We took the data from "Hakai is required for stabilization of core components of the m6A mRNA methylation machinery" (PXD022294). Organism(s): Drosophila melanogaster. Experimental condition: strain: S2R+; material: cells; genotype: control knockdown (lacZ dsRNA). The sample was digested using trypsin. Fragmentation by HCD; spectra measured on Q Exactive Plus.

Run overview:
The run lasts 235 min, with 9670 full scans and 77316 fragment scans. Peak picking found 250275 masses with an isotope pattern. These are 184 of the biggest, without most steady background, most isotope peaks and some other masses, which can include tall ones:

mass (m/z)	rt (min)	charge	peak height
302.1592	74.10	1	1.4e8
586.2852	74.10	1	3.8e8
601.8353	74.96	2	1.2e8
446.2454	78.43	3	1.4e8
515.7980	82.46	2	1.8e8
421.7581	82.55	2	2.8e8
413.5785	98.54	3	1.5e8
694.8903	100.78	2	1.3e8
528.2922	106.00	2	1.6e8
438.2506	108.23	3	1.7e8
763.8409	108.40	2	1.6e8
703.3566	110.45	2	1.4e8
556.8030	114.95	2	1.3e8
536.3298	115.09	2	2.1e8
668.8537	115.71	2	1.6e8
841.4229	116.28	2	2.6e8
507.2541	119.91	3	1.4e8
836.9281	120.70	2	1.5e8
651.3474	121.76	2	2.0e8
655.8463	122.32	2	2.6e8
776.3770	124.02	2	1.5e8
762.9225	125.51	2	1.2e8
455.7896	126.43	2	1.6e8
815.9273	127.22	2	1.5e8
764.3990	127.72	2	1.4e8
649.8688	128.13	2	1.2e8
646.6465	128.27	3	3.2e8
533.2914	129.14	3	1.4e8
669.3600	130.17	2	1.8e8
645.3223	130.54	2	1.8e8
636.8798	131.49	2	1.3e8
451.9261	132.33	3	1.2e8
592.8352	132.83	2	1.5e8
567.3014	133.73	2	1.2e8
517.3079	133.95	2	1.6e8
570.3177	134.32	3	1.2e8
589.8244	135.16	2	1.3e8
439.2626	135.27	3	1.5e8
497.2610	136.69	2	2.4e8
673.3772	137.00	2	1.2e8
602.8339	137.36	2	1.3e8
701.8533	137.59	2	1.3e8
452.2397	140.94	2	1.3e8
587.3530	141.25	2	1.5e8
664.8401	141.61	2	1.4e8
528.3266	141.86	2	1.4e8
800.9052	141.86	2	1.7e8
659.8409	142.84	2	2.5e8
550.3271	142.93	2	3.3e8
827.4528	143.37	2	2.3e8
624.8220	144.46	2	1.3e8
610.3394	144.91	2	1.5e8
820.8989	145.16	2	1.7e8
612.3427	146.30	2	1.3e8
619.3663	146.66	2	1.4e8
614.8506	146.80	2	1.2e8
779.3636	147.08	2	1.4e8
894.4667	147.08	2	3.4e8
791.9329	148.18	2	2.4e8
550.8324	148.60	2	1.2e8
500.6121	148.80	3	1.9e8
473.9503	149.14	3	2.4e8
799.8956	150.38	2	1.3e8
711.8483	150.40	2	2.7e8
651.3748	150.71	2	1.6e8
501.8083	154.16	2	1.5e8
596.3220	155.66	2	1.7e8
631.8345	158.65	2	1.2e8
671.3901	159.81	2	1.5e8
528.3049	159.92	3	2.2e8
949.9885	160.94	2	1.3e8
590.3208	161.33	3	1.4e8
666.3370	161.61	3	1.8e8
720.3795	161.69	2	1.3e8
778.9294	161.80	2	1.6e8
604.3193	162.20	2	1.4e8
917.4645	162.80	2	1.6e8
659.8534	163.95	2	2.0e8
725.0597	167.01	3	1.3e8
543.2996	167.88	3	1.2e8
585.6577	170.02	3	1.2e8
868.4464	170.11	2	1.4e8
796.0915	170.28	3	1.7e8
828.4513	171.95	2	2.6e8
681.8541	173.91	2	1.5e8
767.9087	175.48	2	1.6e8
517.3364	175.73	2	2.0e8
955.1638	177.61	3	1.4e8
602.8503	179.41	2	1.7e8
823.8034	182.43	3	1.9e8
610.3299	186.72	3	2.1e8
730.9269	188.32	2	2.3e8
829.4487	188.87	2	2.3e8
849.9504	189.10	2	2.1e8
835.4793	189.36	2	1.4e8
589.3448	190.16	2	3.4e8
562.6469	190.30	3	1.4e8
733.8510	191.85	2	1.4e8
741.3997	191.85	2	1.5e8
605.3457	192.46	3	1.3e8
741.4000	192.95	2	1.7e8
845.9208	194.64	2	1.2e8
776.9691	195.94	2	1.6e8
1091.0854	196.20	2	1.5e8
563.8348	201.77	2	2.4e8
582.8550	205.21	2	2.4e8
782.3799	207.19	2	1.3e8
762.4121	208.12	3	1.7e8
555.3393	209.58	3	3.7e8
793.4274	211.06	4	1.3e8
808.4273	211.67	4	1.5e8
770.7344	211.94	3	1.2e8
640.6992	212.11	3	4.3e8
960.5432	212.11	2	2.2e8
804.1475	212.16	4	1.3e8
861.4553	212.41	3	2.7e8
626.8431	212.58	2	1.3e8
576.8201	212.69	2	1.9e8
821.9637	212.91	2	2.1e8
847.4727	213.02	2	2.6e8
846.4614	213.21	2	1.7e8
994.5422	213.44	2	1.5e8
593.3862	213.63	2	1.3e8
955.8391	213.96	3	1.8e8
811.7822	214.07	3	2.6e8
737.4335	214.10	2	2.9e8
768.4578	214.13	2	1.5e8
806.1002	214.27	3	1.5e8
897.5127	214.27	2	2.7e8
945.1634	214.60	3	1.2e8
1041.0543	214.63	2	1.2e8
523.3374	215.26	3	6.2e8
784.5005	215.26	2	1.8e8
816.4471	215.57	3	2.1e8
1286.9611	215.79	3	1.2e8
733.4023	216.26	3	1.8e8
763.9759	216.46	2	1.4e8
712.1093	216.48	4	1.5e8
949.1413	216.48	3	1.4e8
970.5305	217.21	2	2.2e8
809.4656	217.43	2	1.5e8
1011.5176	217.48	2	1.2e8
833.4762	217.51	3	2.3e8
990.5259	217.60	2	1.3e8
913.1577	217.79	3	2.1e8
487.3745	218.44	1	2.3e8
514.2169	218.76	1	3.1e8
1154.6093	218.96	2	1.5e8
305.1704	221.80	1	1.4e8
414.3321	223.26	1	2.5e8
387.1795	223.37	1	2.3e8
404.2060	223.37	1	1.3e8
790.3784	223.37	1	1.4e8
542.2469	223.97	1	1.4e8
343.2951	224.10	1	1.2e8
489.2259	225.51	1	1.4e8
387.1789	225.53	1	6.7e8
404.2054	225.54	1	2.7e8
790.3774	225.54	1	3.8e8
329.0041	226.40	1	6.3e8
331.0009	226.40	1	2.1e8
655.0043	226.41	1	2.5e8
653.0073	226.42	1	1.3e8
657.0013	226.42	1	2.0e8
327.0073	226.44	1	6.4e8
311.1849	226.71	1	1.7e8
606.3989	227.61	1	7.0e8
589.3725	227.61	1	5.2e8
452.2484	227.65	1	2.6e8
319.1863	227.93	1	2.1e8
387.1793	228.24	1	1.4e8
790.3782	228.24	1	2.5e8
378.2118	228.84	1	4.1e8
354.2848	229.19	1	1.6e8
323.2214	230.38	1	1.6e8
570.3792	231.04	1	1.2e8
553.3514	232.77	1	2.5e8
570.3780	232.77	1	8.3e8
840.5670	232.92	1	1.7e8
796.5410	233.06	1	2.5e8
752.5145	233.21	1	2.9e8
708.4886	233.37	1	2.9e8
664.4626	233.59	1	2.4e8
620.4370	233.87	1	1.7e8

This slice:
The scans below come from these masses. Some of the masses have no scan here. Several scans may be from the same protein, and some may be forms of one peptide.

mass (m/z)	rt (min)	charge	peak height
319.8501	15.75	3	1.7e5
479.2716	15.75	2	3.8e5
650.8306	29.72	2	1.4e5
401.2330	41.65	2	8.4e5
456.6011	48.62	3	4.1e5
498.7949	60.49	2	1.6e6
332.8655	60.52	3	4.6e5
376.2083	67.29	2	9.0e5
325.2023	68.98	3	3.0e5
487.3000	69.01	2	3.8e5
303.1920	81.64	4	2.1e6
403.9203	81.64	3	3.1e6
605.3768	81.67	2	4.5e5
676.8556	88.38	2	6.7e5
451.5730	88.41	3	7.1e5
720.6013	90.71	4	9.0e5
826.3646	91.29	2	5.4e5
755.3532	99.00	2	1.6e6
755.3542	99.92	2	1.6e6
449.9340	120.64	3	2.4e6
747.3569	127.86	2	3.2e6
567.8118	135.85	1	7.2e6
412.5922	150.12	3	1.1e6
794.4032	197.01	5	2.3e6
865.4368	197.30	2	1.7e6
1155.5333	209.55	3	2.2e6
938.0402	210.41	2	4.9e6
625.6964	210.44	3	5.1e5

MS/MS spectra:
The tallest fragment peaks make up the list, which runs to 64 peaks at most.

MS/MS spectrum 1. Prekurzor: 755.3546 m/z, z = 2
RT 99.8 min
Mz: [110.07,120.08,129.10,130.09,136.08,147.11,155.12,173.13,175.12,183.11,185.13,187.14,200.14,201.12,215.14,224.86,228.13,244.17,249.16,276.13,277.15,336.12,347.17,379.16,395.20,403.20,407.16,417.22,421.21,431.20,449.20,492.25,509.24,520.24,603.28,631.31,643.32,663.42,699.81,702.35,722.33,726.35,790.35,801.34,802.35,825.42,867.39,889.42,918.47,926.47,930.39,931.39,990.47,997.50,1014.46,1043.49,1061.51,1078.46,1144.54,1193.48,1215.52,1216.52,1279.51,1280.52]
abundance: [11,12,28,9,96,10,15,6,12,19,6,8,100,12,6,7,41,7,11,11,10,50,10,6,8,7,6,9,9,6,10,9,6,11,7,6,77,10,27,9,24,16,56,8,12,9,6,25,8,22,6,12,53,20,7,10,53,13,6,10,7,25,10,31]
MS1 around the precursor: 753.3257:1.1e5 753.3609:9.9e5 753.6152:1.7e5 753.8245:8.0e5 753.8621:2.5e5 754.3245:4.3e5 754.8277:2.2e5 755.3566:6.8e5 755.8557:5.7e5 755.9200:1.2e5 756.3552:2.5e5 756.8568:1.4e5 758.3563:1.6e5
Best candidate: GDYLATVM[+15.9949]PEGANR
Assignment confidence: confident
Peak annotations: 175.12 [y1], 417.22 [y4], 643.32 [y6], 790.35 [y7], 889.42 [y8], 990.47 [y9], 1061.51 [y10], 336.12 [b3], 449.20 [b4], 520.24 [b5], 867.39 [b8], 726.35 [y7-64], 825.42 [y8-64], 926.47 [y9-64], 997.50 [y10-64], 1043.49 [y10-18], 431.20 [b4-18], 603.28 [b6-18], 702.35 [b7-18], 421.21 [a4], 492.25 [a5], 173.13 [internal TV-28], 183.11 [internal TV-18], 185.13 [internal LA], 201.12 [internal TV], 249.16 [internal YL-28], 277.15 [internal YL], 136.08 [immonium Y]
Apparently also in the isolation window: NLSDFEYENTM[+15.9949]K, 2+, precursor 753.82. Ions: 147.11 [y1], 228.13 [b2], 395.20 [y3], 509.24 [y4], 801.34 [y6], 930.39 [y7], 1279.51 [y10]

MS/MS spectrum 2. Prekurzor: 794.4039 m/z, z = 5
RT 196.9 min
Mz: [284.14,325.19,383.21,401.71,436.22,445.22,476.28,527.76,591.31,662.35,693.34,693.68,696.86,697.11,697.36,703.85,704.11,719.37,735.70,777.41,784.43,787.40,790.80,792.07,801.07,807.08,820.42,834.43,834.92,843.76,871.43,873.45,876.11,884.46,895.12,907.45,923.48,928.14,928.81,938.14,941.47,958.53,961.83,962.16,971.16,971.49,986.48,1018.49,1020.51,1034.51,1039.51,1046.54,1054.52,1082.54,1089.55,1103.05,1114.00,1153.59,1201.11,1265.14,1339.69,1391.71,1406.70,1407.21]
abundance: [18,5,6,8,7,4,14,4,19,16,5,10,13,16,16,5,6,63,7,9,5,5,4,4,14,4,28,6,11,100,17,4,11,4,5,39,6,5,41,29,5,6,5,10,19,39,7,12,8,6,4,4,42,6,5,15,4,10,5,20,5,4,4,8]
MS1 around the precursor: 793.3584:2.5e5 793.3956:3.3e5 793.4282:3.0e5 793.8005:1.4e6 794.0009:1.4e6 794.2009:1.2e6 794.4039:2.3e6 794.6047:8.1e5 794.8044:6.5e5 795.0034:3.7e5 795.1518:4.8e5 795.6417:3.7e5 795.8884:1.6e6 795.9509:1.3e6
Best candidate: LQTHEKRDEFGVLDVNWHPVQPWVFSTGADSTIR via the M+3 peak
Assignment confidence: confident
Peak annotations: 476.28 [y4], 591.31 [y5], 662.35 [y6], 719.37 [y7], 820.42 [y8], 907.45 [y9], 1054.52 [y10], 527.76 [y10^2], 1153.59 [y11], 777.41 [b13^2], 834.92 [b14^2], 884.46 [b15^2], 941.47 [b16^2], 1034.51 [b17^2], 1103.05 [b18^2], 735.70 [b18^3], 1201.11 [b20^2], 801.07 [b20^3], 1265.14 [b21^2], 843.76 [b21^3], 876.11 [b22^3], 1406.70 [b23^2], 938.14 [b23^3], 971.16 [b24^3], 401.71 [y8-18^2], 445.22 [y9-18^2], 325.19 [b3-18], 284.14 [internal PW], 383.21 [internal PWV], 971.49 [b24^3 iso1], 1407.21 [b23^2 iso1]

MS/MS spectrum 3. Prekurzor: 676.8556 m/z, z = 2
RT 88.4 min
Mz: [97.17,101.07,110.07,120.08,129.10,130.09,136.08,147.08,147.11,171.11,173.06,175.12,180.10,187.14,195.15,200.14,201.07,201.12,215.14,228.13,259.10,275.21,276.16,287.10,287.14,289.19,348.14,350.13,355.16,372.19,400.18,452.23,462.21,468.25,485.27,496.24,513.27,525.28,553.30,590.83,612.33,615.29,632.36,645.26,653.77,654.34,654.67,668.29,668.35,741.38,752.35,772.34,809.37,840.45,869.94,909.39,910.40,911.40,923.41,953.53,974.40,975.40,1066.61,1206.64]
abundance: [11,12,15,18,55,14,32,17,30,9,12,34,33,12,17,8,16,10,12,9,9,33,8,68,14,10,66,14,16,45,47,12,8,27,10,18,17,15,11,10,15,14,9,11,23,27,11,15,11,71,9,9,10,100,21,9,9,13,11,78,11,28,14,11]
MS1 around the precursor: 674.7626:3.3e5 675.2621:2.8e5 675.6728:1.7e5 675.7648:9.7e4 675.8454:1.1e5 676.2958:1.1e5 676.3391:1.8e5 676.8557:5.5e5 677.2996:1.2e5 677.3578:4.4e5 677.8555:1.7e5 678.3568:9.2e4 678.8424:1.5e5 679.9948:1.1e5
Best candidate: GDNLLVSTYDKK
Assignment confidence: confident
Peak annotations: 147.11 [y1], 275.21 [y2], 553.30 [y4], 654.34 [y5], 741.38 [y6], 840.45 [y7], 953.53 [y8], 1066.61 [y9], 590.83 [y10^2], 173.06 [b2], 287.10 [b3], 400.18 [b4], 513.27 [b5], 612.33 [b6], 129.10 [y1-18], 130.09 [y1-17], 496.24 [b5-17], 259.10 [a3], 372.19 [a4], 485.27 [a5], 668.35 [parent-17^2], 200.14 [internal NL-28], 228.13 [internal NL], 136.08 [immonium Y]

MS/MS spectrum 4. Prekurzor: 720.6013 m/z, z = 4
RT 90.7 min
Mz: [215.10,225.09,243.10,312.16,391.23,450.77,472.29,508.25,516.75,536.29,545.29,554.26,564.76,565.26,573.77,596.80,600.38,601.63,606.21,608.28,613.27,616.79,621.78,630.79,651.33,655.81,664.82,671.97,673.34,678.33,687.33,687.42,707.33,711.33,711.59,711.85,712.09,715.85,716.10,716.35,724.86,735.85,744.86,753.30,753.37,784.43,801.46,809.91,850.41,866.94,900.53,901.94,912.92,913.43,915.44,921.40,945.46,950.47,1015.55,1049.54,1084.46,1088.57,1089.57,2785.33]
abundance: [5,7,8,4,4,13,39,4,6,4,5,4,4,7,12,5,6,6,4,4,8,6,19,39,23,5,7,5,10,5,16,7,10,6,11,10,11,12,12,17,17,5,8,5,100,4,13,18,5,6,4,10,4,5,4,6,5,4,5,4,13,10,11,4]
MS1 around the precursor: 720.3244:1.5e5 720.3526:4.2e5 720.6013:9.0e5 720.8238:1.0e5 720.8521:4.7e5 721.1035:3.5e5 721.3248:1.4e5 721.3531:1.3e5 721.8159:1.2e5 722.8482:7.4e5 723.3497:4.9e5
Best candidate: unknown

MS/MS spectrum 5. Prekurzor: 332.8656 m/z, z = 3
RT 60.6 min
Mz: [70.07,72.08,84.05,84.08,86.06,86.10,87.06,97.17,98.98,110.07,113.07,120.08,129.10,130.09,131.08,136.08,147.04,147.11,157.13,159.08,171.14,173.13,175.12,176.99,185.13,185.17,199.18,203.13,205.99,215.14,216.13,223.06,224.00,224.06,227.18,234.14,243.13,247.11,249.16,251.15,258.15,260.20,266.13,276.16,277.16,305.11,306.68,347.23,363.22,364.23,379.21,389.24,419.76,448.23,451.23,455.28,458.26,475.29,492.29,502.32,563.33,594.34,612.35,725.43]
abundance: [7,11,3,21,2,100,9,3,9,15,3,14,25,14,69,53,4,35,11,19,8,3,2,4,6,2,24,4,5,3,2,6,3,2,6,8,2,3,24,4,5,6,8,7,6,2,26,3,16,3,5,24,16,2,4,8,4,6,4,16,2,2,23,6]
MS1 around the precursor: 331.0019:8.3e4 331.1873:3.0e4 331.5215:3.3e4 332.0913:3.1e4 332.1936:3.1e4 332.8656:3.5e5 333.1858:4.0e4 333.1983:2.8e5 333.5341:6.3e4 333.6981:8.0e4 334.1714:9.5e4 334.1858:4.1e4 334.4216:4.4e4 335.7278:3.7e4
Best candidate: SALIHQLSK
Assignment confidence: confident
Peak annotations: 147.11 [y1], 234.14 [y2], 347.23 [y3], 475.29 [y4], 612.35 [y5], 306.68 [y5^2], 725.43 [y6], 363.22 [y6^2], 419.76 [y7^2], 455.28 [y8^2], 159.08 [b2], 129.10 [y1-18], 130.09 [y1-17], 216.13 [y2-18], 458.26 [y4-17], 594.34 [y5-18], 131.08 [a2], 157.13 [internal AL-28], 185.13 [internal AL], 199.18 [internal LI-28], 227.18 [internal LI], 251.15 [internal IH], 266.13 [internal HQ], 364.23 [internal LIH], 379.21 [internal IHQ], 492.29 [internal LIHQ], 84.05 [immonium Q-17], 84.08 [immonium K-17], 86.10 [immonium L/I], 110.07 [immonium H]

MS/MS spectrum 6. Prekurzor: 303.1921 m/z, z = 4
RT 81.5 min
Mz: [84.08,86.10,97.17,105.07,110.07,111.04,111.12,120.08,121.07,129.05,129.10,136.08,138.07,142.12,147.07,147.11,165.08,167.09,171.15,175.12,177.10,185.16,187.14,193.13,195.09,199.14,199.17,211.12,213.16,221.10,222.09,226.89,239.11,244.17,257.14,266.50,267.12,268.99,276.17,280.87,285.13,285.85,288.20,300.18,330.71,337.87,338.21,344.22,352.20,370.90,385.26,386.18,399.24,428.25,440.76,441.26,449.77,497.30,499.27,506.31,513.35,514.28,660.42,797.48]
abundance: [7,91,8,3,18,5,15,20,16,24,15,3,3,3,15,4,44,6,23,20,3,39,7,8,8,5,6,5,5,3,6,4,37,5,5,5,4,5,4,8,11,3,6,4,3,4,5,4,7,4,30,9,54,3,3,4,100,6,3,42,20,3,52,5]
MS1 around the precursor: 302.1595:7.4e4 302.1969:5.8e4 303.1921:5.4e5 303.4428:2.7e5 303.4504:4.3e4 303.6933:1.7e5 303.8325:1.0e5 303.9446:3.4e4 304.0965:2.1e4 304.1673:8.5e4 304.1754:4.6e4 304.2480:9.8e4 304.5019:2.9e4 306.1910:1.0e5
Best candidate: VVITHFKPIR
Assignment confidence: confident
Peak annotations: 175.12 [y1], 288.20 [y2], 385.26 [y3], 193.13 [y3^2], 513.35 [y4], 660.42 [y5], 330.71 [y5^2], 797.48 [y6], 399.24 [y6^2], 266.50 [y6^3], 449.77 [y7^2], 300.18 [y7^3], 506.31 [y8^2], 337.87 [y8^3], 370.90 [y9^3], 199.14 [b2], 440.76 [y7-18^2], 441.26 [y7-17^2], 497.30 [y8-18^2], 171.15 [a2], 185.16 [internal VI-28], 211.12 [internal TH-28], 213.16 [internal VI], 221.10 [internal TH-18], 239.11 [internal TH], 257.14 [internal HF-28], 276.17 [internal FK], 285.13 [internal HF], 352.20 [internal ITH], 386.18 [internal THF], 499.27 [internal ITHF], 514.28 [internal THFK], 84.08 [immonium K-17], 86.10 [immonium L/I], 110.07 [immonium H], 120.08 [immonium F], 338.21 [y8^3 iso1]

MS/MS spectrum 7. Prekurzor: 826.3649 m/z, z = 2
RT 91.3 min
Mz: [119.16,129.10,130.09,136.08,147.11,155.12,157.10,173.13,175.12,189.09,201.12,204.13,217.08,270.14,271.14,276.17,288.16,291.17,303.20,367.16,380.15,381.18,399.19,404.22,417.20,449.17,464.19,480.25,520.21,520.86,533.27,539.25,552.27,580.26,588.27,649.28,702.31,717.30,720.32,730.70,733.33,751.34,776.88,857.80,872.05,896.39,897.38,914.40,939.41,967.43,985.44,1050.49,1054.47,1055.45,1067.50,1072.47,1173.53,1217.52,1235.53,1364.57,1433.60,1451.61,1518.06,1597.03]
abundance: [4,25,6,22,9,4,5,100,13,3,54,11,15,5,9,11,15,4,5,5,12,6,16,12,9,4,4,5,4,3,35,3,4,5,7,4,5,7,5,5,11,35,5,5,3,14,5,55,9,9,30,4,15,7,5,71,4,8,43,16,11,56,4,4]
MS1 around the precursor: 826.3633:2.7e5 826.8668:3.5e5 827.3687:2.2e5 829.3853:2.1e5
Best candidate: no peptide assigned

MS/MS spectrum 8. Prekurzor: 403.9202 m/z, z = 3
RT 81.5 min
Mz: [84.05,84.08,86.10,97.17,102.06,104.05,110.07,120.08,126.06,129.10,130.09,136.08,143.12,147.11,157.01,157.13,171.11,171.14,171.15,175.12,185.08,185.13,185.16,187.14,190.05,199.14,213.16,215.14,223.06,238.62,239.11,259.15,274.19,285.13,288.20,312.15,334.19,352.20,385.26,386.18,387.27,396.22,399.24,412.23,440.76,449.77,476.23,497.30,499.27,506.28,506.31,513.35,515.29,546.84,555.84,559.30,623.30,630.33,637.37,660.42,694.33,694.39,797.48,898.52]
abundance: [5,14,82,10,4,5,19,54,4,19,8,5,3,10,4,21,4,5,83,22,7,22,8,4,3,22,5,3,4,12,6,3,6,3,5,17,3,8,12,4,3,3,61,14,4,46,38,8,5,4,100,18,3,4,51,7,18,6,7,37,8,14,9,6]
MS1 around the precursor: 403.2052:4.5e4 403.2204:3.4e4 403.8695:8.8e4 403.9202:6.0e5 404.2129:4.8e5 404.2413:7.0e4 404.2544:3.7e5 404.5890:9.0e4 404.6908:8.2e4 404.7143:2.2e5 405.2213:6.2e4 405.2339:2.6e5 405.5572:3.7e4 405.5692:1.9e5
The same neutral mass as scan 6, in a different charge state and at about the same time. Recurring here: scan 6's y2, y3, y4, y5, y6, y6^2, y7^2 and y8^2.
Best candidate: VVITHFKPIR
Assignment confidence: confident
Peak annotations: 175.12 [y1], 288.20 [y2], 385.26 [y3], 513.35 [y4], 660.42 [y5], 797.48 [y6], 399.24 [y6^2], 898.52 [y7], 449.77 [y7^2], 506.31 [y8^2], 555.84 [y9^2], 199.14 [b2], 440.76 [y7-18^2], 497.30 [y8-18^2], 546.84 [y9-18^2], 171.15 [a2], 185.16 [internal VI-28], 187.14 [internal IT-28], 213.16 [internal VI], 215.14 [internal IT], 239.11 [internal TH], 285.13 [internal HF], 334.19 [internal ITH-18], 352.20 [internal ITH], 386.18 [internal THF], 499.27 [internal ITHF], 84.08 [immonium K-17], 86.10 [immonium L/I], 110.07 [immonium H], 120.08 [immonium F]

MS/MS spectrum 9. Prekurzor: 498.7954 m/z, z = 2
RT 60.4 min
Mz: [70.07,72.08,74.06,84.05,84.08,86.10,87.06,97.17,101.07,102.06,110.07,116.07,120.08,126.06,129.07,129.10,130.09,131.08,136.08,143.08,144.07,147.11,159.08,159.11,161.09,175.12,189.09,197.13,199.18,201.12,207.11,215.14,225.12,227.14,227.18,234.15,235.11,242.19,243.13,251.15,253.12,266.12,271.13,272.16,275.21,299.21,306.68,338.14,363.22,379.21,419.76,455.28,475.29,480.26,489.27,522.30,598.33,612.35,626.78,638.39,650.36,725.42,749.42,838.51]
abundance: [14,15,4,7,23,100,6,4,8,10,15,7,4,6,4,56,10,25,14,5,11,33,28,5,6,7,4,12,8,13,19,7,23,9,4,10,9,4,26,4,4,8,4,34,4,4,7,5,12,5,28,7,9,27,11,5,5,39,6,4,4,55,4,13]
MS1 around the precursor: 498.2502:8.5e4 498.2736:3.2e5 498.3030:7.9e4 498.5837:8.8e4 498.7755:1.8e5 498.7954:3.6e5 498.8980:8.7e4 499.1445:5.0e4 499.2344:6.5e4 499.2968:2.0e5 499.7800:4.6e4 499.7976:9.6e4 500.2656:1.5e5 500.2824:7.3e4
Same neutral mass as scan 5, in a different charge state and at about the same time. Shared peaks include that scan's y2, y4, y5, y5^2, y6, y6^2, y7^2 and y8^2.
Best candidate: SALIHQLSK
Assignment confidence: confident
Peak annotations: 147.11 [y1], 234.15 [y2], 475.29 [y4], 612.35 [y5], 306.68 [y5^2], 725.42 [y6], 363.22 [y6^2], 838.51 [y7], 419.76 [y7^2], 455.28 [y8^2], 159.08 [b2], 272.16 [b3], 522.30 [b5], 650.36 [b6], 129.10 [y1-18], 130.09 [y1-17], 131.08 [a2], 199.18 [internal LI-28], 201.12 [internal LS], 227.18 [internal LI], 251.15 [internal IH], 266.12 [internal HQ], 379.21 [internal IHQ], 84.05 [immonium Q-17], 84.08 [immonium K-17], 86.10 [immonium L/I], 101.07 [immonium Q], 110.07 [immonium H]

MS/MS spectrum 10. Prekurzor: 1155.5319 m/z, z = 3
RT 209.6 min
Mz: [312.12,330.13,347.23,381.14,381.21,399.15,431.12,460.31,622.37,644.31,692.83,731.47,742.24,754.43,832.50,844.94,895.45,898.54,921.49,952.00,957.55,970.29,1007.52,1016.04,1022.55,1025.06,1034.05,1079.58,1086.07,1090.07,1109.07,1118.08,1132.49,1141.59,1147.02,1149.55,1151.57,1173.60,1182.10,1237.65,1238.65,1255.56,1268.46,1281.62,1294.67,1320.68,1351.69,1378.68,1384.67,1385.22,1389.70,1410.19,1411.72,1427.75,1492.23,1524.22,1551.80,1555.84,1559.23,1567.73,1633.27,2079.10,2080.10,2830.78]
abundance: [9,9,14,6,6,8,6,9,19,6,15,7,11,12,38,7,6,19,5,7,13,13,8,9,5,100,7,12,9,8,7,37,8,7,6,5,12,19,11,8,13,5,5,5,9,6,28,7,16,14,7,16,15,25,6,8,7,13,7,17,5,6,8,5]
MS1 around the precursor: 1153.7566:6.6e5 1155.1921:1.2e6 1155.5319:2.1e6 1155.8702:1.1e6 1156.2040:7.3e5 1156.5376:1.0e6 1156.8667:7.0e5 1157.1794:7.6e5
Best candidate: not identified

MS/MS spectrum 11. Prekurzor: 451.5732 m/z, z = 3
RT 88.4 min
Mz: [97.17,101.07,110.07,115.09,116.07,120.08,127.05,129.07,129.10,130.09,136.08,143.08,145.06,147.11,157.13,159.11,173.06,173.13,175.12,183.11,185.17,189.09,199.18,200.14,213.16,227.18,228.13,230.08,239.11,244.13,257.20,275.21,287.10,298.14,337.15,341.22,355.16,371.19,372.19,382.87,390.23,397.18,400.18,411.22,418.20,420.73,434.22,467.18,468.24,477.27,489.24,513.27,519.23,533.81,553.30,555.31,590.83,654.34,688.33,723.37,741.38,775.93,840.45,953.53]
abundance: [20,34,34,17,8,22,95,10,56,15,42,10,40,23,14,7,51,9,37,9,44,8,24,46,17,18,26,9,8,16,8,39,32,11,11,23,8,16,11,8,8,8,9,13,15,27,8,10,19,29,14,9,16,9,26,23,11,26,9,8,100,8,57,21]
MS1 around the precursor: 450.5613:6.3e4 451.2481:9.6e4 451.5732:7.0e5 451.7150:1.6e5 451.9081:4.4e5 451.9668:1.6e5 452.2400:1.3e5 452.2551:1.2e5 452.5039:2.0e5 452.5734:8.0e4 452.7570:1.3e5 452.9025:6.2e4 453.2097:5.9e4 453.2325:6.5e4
Same neutral mass as scan 3, in a different charge state and at about the same time. Recurring here: scan 3's y1, y2, y4, y5, y6, y7, y8 and y10^2.
Best candidate: GDNLLVSTYDKK
Assignment confidence: confident
Peak annotations: 147.11 [y1], 275.21 [y2], 390.23 [y3], 553.30 [y4], 654.34 [y5], 741.38 [y6], 371.19 [y6^2], 840.45 [y7], 420.73 [y7^2], 953.53 [y8], 477.27 [y8^2], 533.81 [y9^2], 590.83 [y10^2], 173.06 [b2], 287.10 [b3], 400.18 [b4], 513.27 [b5], 129.10 [y1-18], 130.09 [y1-17], 257.20 [y2-18], 723.37 [y6-18], 145.06 [a2], 372.19 [a4], 185.17 [internal LV-28], 189.09 [internal ST], 199.18 [internal LL-28], 200.14 [internal NL-28], 213.16 [internal LV], 227.18 [internal LL], 228.13 [internal NL], 230.08 [internal DN], 244.13 [internal DK], 341.22 [internal NLL], 467.18 [internal STYD], 136.08 [immonium Y]

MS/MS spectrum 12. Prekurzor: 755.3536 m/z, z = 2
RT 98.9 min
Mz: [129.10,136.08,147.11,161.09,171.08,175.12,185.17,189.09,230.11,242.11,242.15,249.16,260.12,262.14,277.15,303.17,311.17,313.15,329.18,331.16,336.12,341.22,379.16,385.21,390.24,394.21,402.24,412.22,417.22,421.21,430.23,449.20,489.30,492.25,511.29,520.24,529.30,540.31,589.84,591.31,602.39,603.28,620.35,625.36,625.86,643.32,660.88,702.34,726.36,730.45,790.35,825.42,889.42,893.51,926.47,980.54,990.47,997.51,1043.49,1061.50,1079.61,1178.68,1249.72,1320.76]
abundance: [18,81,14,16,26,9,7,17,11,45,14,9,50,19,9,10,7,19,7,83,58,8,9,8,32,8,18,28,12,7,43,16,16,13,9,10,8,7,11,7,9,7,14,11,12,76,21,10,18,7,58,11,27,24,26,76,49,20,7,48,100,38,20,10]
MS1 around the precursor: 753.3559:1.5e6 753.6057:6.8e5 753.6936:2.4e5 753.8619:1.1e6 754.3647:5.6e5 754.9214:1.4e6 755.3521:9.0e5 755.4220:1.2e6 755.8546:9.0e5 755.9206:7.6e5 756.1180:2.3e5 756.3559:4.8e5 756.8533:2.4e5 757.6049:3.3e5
The same precursor as scan 1. The peaks in common include scan 1's b5, y1, y4, y6, y7, y8, y9 and y10.
Best candidate: GDYLATVM[+15.9949]PEGANR
Assignment confidence: confident
Peak annotations: 175.12 [y1], 417.22 [y4], 643.32 [y6], 790.35 [y7], 889.42 [y8], 990.47 [y9], 1061.50 [y10], 336.12 [b3], 449.20 [b4], 520.24 [b5], 726.36 [y7-64], 825.42 [y8-64], 926.47 [y9-64], 997.51 [y10-64], 1043.49 [y10-18], 603.28 [b6-18], 702.34 [b7-18], 421.21 [a4], 492.25 [a5], 136.08 [immonium Y]
Apparently also in the isolation window: TSAAVVSYQLVKDK, 2+, precursor 754.92. Ions: 147.11 [y1], 189.09 [b2], 260.12 [b3], 262.14 [y2], 331.16 [b4], 390.24 [y3], 430.23 [b5], 489.30 [y4], 529.30 [b6], 602.39 [y5], 730.45 [y6], 893.51 [y7], 980.54 [y8], 1079.61 [y9], 1178.68 [y10], 1249.72 [y11], 1320.76 [y12]

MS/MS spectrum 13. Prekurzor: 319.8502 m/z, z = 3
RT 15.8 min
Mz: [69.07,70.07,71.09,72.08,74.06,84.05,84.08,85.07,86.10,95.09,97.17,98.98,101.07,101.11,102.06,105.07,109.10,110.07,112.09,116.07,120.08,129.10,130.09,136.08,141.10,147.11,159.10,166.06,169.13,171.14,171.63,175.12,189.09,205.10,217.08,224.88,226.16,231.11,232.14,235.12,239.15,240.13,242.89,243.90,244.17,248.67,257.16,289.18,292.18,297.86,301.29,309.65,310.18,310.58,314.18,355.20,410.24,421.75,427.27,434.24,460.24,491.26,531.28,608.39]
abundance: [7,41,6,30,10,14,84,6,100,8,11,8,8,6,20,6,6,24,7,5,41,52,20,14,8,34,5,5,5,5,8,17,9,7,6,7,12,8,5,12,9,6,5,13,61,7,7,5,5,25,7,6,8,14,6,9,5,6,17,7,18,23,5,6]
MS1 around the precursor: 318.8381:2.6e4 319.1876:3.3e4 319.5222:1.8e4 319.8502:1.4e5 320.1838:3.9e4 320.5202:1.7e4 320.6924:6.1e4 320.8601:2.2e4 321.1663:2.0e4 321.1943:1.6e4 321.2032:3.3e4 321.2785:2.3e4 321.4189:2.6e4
Best candidate: KQLGASEPK
Assignment confidence: confident
Peak annotations: 147.11 [y1], 74.06 [y1^2], 244.17 [y2], 460.24 [y4], 531.28 [y5], 257.16 [b2], 427.27 [b4], 129.10 [y1-18], 130.09 [y1-17], 226.16 [y2-18], 355.20 [y3-18], 239.15 [b2-18], 240.13 [b2-17], 120.08 [b2-18^2], 410.24 [b4-17], 101.11 [a1], 189.09 [internal SE-28], 217.08 [internal SE], 70.07 [immonium P], 84.05 [immonium E-18], 84.08 [immonium K-17], 86.10 [immonium L/I], 101.07 [immonium Q], 102.06 [immonium E]

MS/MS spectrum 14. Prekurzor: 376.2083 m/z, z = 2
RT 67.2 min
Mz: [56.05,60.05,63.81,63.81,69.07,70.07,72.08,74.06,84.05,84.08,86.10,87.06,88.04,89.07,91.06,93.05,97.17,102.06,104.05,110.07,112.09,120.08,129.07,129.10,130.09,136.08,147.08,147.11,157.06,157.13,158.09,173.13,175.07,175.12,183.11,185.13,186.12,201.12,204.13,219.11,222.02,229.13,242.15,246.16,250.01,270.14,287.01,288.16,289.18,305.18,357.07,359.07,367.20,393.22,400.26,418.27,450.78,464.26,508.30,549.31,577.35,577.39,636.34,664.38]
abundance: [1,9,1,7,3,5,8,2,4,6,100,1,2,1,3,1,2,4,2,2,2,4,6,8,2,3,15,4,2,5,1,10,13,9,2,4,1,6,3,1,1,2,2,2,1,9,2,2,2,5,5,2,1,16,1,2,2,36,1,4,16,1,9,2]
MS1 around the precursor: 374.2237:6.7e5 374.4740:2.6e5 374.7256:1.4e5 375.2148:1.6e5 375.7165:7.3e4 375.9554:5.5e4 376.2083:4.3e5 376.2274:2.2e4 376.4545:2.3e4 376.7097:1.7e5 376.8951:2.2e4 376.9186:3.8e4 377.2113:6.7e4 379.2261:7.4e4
Best candidate: SSLAFAR
Assignment confidence: confident
Peak annotations: 175.12 [y1], 246.16 [y2], 393.22 [y3], 464.26 [y4], 577.35 [y5], 289.18 [y5^2], 664.38 [y6], 175.07 [b2], 288.16 [b3], 158.09 [y1-17], 229.13 [y2-17], 157.06 [b2-18], 270.14 [b3-18], 60.05 [a1], 147.08 [a2], 367.20 [parent-18^2], 157.13 [internal LA-28], 185.13 [internal LA], 219.11 [internal AF], 86.10 [immonium L/I], 112.09 [immonium R-17], 120.08 [immonium F]
Apparently also in the isolation window: ISMLTGK, 2+, precursor 375.21. Ions: 147.11 [y1], 201.12 [b2], 204.13 [y2], 305.18 [y3], 418.27 [y4], 549.31 [y5], 636.34 [y6]

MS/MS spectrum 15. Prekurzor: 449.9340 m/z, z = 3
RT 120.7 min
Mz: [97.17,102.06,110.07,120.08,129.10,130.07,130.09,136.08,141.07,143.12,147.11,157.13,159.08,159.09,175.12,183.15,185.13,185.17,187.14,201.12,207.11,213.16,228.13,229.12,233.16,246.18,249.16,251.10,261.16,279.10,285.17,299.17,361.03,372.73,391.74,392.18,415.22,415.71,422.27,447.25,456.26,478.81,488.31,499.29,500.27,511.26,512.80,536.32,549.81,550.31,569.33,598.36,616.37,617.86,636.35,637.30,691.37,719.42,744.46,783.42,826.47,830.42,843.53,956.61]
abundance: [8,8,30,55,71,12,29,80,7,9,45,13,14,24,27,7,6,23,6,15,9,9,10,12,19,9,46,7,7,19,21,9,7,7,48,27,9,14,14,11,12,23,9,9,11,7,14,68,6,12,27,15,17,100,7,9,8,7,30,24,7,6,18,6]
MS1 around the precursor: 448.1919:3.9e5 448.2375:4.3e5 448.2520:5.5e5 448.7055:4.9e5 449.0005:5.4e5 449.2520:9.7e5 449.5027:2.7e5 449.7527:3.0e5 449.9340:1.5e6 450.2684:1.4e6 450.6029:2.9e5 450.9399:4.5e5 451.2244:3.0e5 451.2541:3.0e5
Best candidate: IYDLVKQELVK
Assignment confidence: confident
Peak annotations: 147.11 [y1], 246.18 [y2], 488.31 [y4], 616.37 [y5], 744.46 [y6], 372.73 [y6^2], 843.53 [y7], 422.27 [y7^2], 956.61 [y8], 478.81 [y8^2], 536.32 [y9^2], 617.86 [y10^2], 392.18 [b3], 129.10 [y1-18], 130.09 [y1-17], 598.36 [y5-18], 249.16 [a2], 185.17 [internal LV-28], 201.12 [internal DL-28], 213.16 [internal LV], 229.12 [internal DL], 251.10 [internal YD-28], 279.10 [internal YD], 499.29 [internal KQEL], 102.06 [immonium E], 136.08 [immonium Y]

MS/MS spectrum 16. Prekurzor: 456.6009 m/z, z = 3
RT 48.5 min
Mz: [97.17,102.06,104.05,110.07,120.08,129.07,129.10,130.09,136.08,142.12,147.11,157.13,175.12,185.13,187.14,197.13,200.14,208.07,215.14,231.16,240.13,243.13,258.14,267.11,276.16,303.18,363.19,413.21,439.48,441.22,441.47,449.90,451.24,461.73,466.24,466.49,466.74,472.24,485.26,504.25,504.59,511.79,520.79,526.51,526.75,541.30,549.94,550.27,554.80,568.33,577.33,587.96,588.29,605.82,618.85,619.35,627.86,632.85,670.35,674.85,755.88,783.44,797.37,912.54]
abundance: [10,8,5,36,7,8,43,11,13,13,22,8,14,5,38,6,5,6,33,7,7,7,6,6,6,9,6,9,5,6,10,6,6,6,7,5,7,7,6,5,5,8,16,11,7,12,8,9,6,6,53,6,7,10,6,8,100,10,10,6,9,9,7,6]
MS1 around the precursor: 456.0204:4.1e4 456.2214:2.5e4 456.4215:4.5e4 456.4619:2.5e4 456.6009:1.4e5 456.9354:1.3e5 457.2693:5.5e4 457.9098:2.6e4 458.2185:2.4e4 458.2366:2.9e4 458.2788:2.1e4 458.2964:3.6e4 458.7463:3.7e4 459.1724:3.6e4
Best candidate: ITIEKLEKHEK
Assignment confidence: confident
Peak annotations: 147.11 [y1], 276.16 [y2], 413.21 [y3], 670.35 [y5], 783.44 [y6], 520.79 [y8^2], 577.33 [y9^2], 627.86 [y10^2], 215.14 [b2], 129.10 [y1-18], 130.09 [y1-17], 258.14 [y2-18], 511.79 [y8-18^2], 618.85 [y10-18^2], 197.13 [b2-18], 187.14 [a2], 243.13 [internal IE], 267.11 [internal HE], 102.06 [immonium E], 110.07 [immonium H], 619.35 [y10-18^2 iso1]

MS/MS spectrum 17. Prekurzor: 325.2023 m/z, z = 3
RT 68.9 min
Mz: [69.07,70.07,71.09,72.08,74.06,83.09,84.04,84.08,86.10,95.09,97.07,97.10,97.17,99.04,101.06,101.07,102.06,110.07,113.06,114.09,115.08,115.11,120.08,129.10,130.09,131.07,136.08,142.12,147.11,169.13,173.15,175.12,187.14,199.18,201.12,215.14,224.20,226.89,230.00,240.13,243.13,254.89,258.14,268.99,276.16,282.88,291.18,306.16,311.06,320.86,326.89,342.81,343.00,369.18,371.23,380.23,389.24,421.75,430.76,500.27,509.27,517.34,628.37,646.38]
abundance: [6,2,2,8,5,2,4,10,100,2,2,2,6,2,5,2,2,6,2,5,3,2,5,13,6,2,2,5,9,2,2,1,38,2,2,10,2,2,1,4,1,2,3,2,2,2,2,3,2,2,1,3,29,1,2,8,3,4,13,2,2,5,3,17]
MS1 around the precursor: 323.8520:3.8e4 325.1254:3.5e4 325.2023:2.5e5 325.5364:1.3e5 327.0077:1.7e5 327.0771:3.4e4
Against scan 16, the neutral mass is about 394.20 Da lighter. Recurring here: that scan's b2, y1 and y2. Moved by the same mass, divided by the ion's charge: scan 16's y6 to 389.24 (y3 here), y9^2 to 380.23 (y6^2 here), y10^2 to 430.76 (y7^2 here).
Best candidate: ITIEKLEK
Assignment confidence: confident
Peak annotations: 147.11 [y1], 74.06 [y1^2], 276.16 [y2], 389.24 [y3], 517.34 [y4], 646.38 [y5], 380.23 [y6^2], 430.76 [y7^2], 215.14 [b2], 129.10 [y1-18], 130.09 [y1-17], 258.14 [y2-18], 371.23 [y3-18], 628.37 [y5-18], 421.75 [y7-18^2], 187.14 [a2], 243.13 [internal IE], 500.27 [internal EKLE], 84.04 [immonium E-18], 84.08 [immonium K-17], 86.10 [immonium L/I], 102.06 [immonium E]

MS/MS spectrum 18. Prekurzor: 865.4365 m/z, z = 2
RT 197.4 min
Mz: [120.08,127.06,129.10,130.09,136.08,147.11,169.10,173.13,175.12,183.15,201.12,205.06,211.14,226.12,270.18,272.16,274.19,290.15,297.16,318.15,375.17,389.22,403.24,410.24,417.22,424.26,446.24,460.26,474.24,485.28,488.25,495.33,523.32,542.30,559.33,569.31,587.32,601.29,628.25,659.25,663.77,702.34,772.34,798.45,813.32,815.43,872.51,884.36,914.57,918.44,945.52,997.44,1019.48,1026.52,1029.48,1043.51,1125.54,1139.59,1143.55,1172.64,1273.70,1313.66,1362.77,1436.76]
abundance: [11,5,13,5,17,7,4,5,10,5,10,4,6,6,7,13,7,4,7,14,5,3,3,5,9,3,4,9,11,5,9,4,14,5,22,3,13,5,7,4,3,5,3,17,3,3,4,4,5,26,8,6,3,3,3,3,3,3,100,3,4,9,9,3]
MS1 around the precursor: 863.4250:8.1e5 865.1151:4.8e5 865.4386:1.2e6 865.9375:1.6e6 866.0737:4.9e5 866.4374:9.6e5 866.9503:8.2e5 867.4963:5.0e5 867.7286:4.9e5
Best candidate: VGLM[+15.9949]GIPQPFC[+125.0477]DAIK
Assignment confidence: probable
Peak annotations: 147.11 [y1], 918.44 [y7], 1143.55 [y9], 1313.66 [y11], 270.18 [b3], 417.22 [b4], 474.24 [b5], 587.32 [b6], 130.09 [y1-17], 1029.48 [y8-17], 1125.54 [y9-18], 410.24 [b5-64], 523.32 [b6-64], 569.31 [b6-18], 129.10 [a2], 446.24 [a5], 559.33 [a6], 183.15 [internal IP-28], 205.06 [internal M[+15.9949]G], 211.14 [internal IP], 226.12 [internal PQ], 318.15 [internal GLM[+15.9949]], 375.17 [internal GLM[+15.9949]G], 659.25 [internal PFC[+125.0477]DA], 772.34 [internal PFC[+125.0477]DAI], 813.32 [internal PQPFC[+125.0477]D], 120.08 [immonium F]

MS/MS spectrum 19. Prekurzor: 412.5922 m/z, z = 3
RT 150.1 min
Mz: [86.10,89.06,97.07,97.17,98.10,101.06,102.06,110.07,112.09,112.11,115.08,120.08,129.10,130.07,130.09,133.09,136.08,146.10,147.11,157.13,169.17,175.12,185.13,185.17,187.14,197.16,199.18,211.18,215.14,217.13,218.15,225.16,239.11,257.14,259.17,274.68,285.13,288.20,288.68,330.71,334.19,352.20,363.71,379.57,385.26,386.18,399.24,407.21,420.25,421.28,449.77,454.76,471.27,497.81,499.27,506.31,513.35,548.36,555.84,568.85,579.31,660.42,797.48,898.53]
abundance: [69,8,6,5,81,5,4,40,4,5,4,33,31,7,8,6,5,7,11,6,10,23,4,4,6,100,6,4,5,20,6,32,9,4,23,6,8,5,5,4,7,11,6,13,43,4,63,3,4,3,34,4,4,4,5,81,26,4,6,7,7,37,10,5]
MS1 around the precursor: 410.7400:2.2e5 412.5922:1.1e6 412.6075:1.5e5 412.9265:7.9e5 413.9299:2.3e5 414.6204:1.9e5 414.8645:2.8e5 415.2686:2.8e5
Against scan 6, this peptide measures about 26.02 Da heavier. Shared peaks include that scan's y3, y4, y5, y5^2, y6, y6^2, y7^2 and y8^2. Shifted by that mass: scan 6's b2 to 225.16.
Best candidate: [+26.0157]-VVITHFKPIR
Assignment confidence: likely
Peak annotations: 175.12 [y1], 288.20 [y2], 385.26 [y3], 513.35 [y4], 660.42 [y5], 330.71 [y5^2], 797.48 [y6], 399.24 [y6^2], 898.53 [y7], 449.77 [y7^2], 506.31 [y8^2], 555.84 [y9^2], 225.16 [b2], 288.68 [b5^2], 421.28 [b4-18], 98.10 [a1], 197.16 [a2], 187.14 [internal IT-28], 215.14 [internal IT], 239.11 [internal TH], 257.14 [internal HF-28], 285.13 [internal HF], 334.19 [internal ITH-18], 352.20 [internal ITH], 386.18 [internal THF], 499.27 [internal ITHF], 86.10 [immonium L/I], 110.07 [immonium H], 112.09 [immonium R-17], 120.08 [immonium F]

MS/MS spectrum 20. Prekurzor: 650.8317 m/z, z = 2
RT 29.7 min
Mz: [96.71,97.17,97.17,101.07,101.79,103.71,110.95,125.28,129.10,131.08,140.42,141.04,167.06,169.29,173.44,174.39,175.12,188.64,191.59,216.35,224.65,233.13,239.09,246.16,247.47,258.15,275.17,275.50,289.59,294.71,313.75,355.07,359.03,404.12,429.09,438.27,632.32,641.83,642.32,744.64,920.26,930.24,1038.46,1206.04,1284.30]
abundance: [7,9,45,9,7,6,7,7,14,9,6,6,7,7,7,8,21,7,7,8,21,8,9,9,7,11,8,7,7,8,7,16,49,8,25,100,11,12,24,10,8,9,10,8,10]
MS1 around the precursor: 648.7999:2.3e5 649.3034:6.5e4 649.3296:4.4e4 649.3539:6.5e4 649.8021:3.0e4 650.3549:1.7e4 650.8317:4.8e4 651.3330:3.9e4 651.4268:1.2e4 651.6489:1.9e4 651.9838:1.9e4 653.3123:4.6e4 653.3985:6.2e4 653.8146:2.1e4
Best candidate: no confident match

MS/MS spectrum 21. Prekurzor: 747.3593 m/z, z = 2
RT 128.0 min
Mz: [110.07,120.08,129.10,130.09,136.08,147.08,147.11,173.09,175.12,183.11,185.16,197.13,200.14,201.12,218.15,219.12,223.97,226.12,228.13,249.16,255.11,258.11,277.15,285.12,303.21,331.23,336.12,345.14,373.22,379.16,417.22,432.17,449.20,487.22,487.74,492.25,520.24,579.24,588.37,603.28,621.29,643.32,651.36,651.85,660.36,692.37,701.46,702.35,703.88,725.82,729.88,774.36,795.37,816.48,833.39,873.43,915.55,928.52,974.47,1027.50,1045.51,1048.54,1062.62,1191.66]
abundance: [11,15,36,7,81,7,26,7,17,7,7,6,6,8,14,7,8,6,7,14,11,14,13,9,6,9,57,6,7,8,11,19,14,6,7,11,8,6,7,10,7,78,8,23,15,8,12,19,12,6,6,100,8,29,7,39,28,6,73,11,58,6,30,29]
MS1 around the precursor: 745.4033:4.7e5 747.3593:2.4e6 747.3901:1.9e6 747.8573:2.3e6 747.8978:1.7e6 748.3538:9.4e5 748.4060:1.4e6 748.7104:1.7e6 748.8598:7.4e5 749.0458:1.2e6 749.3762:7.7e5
Compared with scan 12, this peptide measures about 15.99 Da lighter. The peaks in common include that scan's b3, b4, b5, y1, y4 and y6. Moved by the same mass: scan 12's y7 to 774.36, y8 to 873.43, y9 to 974.47, y10 to 1045.51.
Best candidate: GDYLATVMPEGANR
Assignment confidence: confident
Peak annotations: 175.12 [y1], 417.22 [y4], 643.32 [y6], 774.36 [y7], 873.43 [y8], 974.47 [y9], 487.74 [y9^2], 1045.51 [y10], 336.12 [b3], 449.20 [b4], 520.24 [b5], 621.29 [b6], 1027.50 [y10-18], 603.28 [b6-18], 702.35 [b7-18], 833.39 [b8-18], 492.25 [a5], 173.09 [internal AT], 183.11 [internal TV-18], 201.12 [internal TV], 249.16 [internal YL-28], 258.11 [internal EGA], 277.15 [internal YL], 136.08 [immonium Y]

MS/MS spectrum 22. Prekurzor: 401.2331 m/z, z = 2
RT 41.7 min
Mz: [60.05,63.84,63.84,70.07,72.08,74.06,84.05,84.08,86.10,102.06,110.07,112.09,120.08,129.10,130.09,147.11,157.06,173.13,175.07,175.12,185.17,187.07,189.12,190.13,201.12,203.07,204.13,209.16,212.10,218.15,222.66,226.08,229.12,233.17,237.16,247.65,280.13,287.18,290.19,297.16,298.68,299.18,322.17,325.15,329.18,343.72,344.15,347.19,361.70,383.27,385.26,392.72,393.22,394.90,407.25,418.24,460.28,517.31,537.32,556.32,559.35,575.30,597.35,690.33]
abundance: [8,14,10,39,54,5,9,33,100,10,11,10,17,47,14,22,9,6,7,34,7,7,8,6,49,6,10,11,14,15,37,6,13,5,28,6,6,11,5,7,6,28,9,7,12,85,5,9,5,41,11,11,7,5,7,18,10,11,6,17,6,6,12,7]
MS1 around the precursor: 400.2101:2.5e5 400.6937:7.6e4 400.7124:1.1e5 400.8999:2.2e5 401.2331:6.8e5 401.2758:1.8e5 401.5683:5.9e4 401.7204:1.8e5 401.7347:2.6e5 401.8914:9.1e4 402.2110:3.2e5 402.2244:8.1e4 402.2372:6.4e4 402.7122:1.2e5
Best candidate: no peptide assigned

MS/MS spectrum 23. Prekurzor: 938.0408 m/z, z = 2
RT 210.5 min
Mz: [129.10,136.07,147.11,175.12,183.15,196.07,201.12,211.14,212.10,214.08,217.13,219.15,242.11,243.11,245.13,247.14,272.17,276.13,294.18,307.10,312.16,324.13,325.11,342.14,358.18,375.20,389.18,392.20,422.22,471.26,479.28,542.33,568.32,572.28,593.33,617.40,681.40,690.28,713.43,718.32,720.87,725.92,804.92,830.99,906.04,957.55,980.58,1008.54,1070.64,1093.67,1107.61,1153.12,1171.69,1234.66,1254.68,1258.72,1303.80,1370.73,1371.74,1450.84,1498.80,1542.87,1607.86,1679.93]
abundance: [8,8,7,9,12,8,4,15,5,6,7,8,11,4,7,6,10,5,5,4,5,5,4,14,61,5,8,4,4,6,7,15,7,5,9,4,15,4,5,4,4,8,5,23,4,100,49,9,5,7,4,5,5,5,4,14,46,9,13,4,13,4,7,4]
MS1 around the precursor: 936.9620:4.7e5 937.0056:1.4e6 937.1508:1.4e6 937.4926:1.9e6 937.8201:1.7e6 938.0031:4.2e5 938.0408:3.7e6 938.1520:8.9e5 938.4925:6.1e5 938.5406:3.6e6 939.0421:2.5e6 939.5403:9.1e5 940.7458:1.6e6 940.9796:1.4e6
Best candidate: DVPIM[+15.9949]PLLPVIEPAQVK
Assignment confidence: confident
Peak annotations: 147.11 [y1], 542.33 [y5], 980.58 [y9], 1093.67 [y10], 1303.80 [y12], 1450.84 [y13], 725.92 [y13^2], 830.99 [y15^2], 312.16 [b3], 572.28 [b5], 129.10 [y1-18], 906.04 [parent-64^2], 358.18 [internal PIM[+15.9949]], 471.26 [internal IM[+15.9949]PL], 568.32 [internal PIM[+15.9949]PL], 681.40 [internal PIM[+15.9949]PLL]

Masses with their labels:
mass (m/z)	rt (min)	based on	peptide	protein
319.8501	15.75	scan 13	KQLGASEPK	Sap-r
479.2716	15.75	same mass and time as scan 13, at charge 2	KQLGASEPK	Sap-r
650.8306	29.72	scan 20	unknown	-
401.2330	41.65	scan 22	unknown	-
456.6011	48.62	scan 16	ITIEKLEKHEK	Sap-r
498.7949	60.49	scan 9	SALIHQLSK	CG5033
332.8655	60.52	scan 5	SALIHQLSK	CG5033
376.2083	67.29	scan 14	SSLAFAR	Sap-r
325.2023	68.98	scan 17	ITIEKLEK	Sap-r
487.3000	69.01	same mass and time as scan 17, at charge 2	ITIEKLEK	Sap-r
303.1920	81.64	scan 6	VVITHFKPIR	CG5033
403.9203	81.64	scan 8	VVITHFKPIR	CG5033
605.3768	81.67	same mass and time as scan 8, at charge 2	VVITHFKPIR	CG5033
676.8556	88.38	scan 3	GDNLLVSTYDKK	CG5033
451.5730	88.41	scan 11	GDNLLVSTYDKK	CG5033
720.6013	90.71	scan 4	unknown	-
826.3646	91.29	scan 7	unknown	-
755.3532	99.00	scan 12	GDYLATVM[+15.9949]PEGANR	CG5033
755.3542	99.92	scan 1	GDYLATVM[+15.9949]PEGANR	CG5033
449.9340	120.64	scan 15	IYDLVKQELVK	CG5033
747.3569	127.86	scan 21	GDYLATVMPEGANR	CG5033
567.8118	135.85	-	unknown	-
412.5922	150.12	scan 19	[+26.0157]-VVITHFKPIR (uncertain)	CG5033, if the peptide is right
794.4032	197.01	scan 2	LQTHEKRDEFGVLDVNWHPVQPWVFSTGADSTIR via the M+3 peak	CG5033
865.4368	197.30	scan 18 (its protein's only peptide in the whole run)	VGLM[+15.9949]GIPQPFC[+125.0477]DAIK	mt:ND1 (rests on one peptide)
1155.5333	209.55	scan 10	unknown	-
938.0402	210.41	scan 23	DVPIM[+15.9949]PLLPVIEPAQVK	Sap-r
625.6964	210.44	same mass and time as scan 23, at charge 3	DVPIM[+15.9949]PLLPVIEPAQVK	Sap-r

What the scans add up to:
- Scans 1, 2, 3, 5, 6, 8, 9, 11, 12, 15 and 21: 6 peptides of Ribosome biogenesis protein BOP1 homolog (CG5033, Q7K0Y1). These scans cover residues 567-576, 584-606, 642-652, 670-681 and 748-781 of its 784 residues. Scan 19 may belong here too.
- Scans 13, 14, 16, 17 and 23: 5 peptides of BcDNA.GH08312 (Sap-r, Q9Y125). These scans cover residues 369-405 and 944-950 of its 953 residues.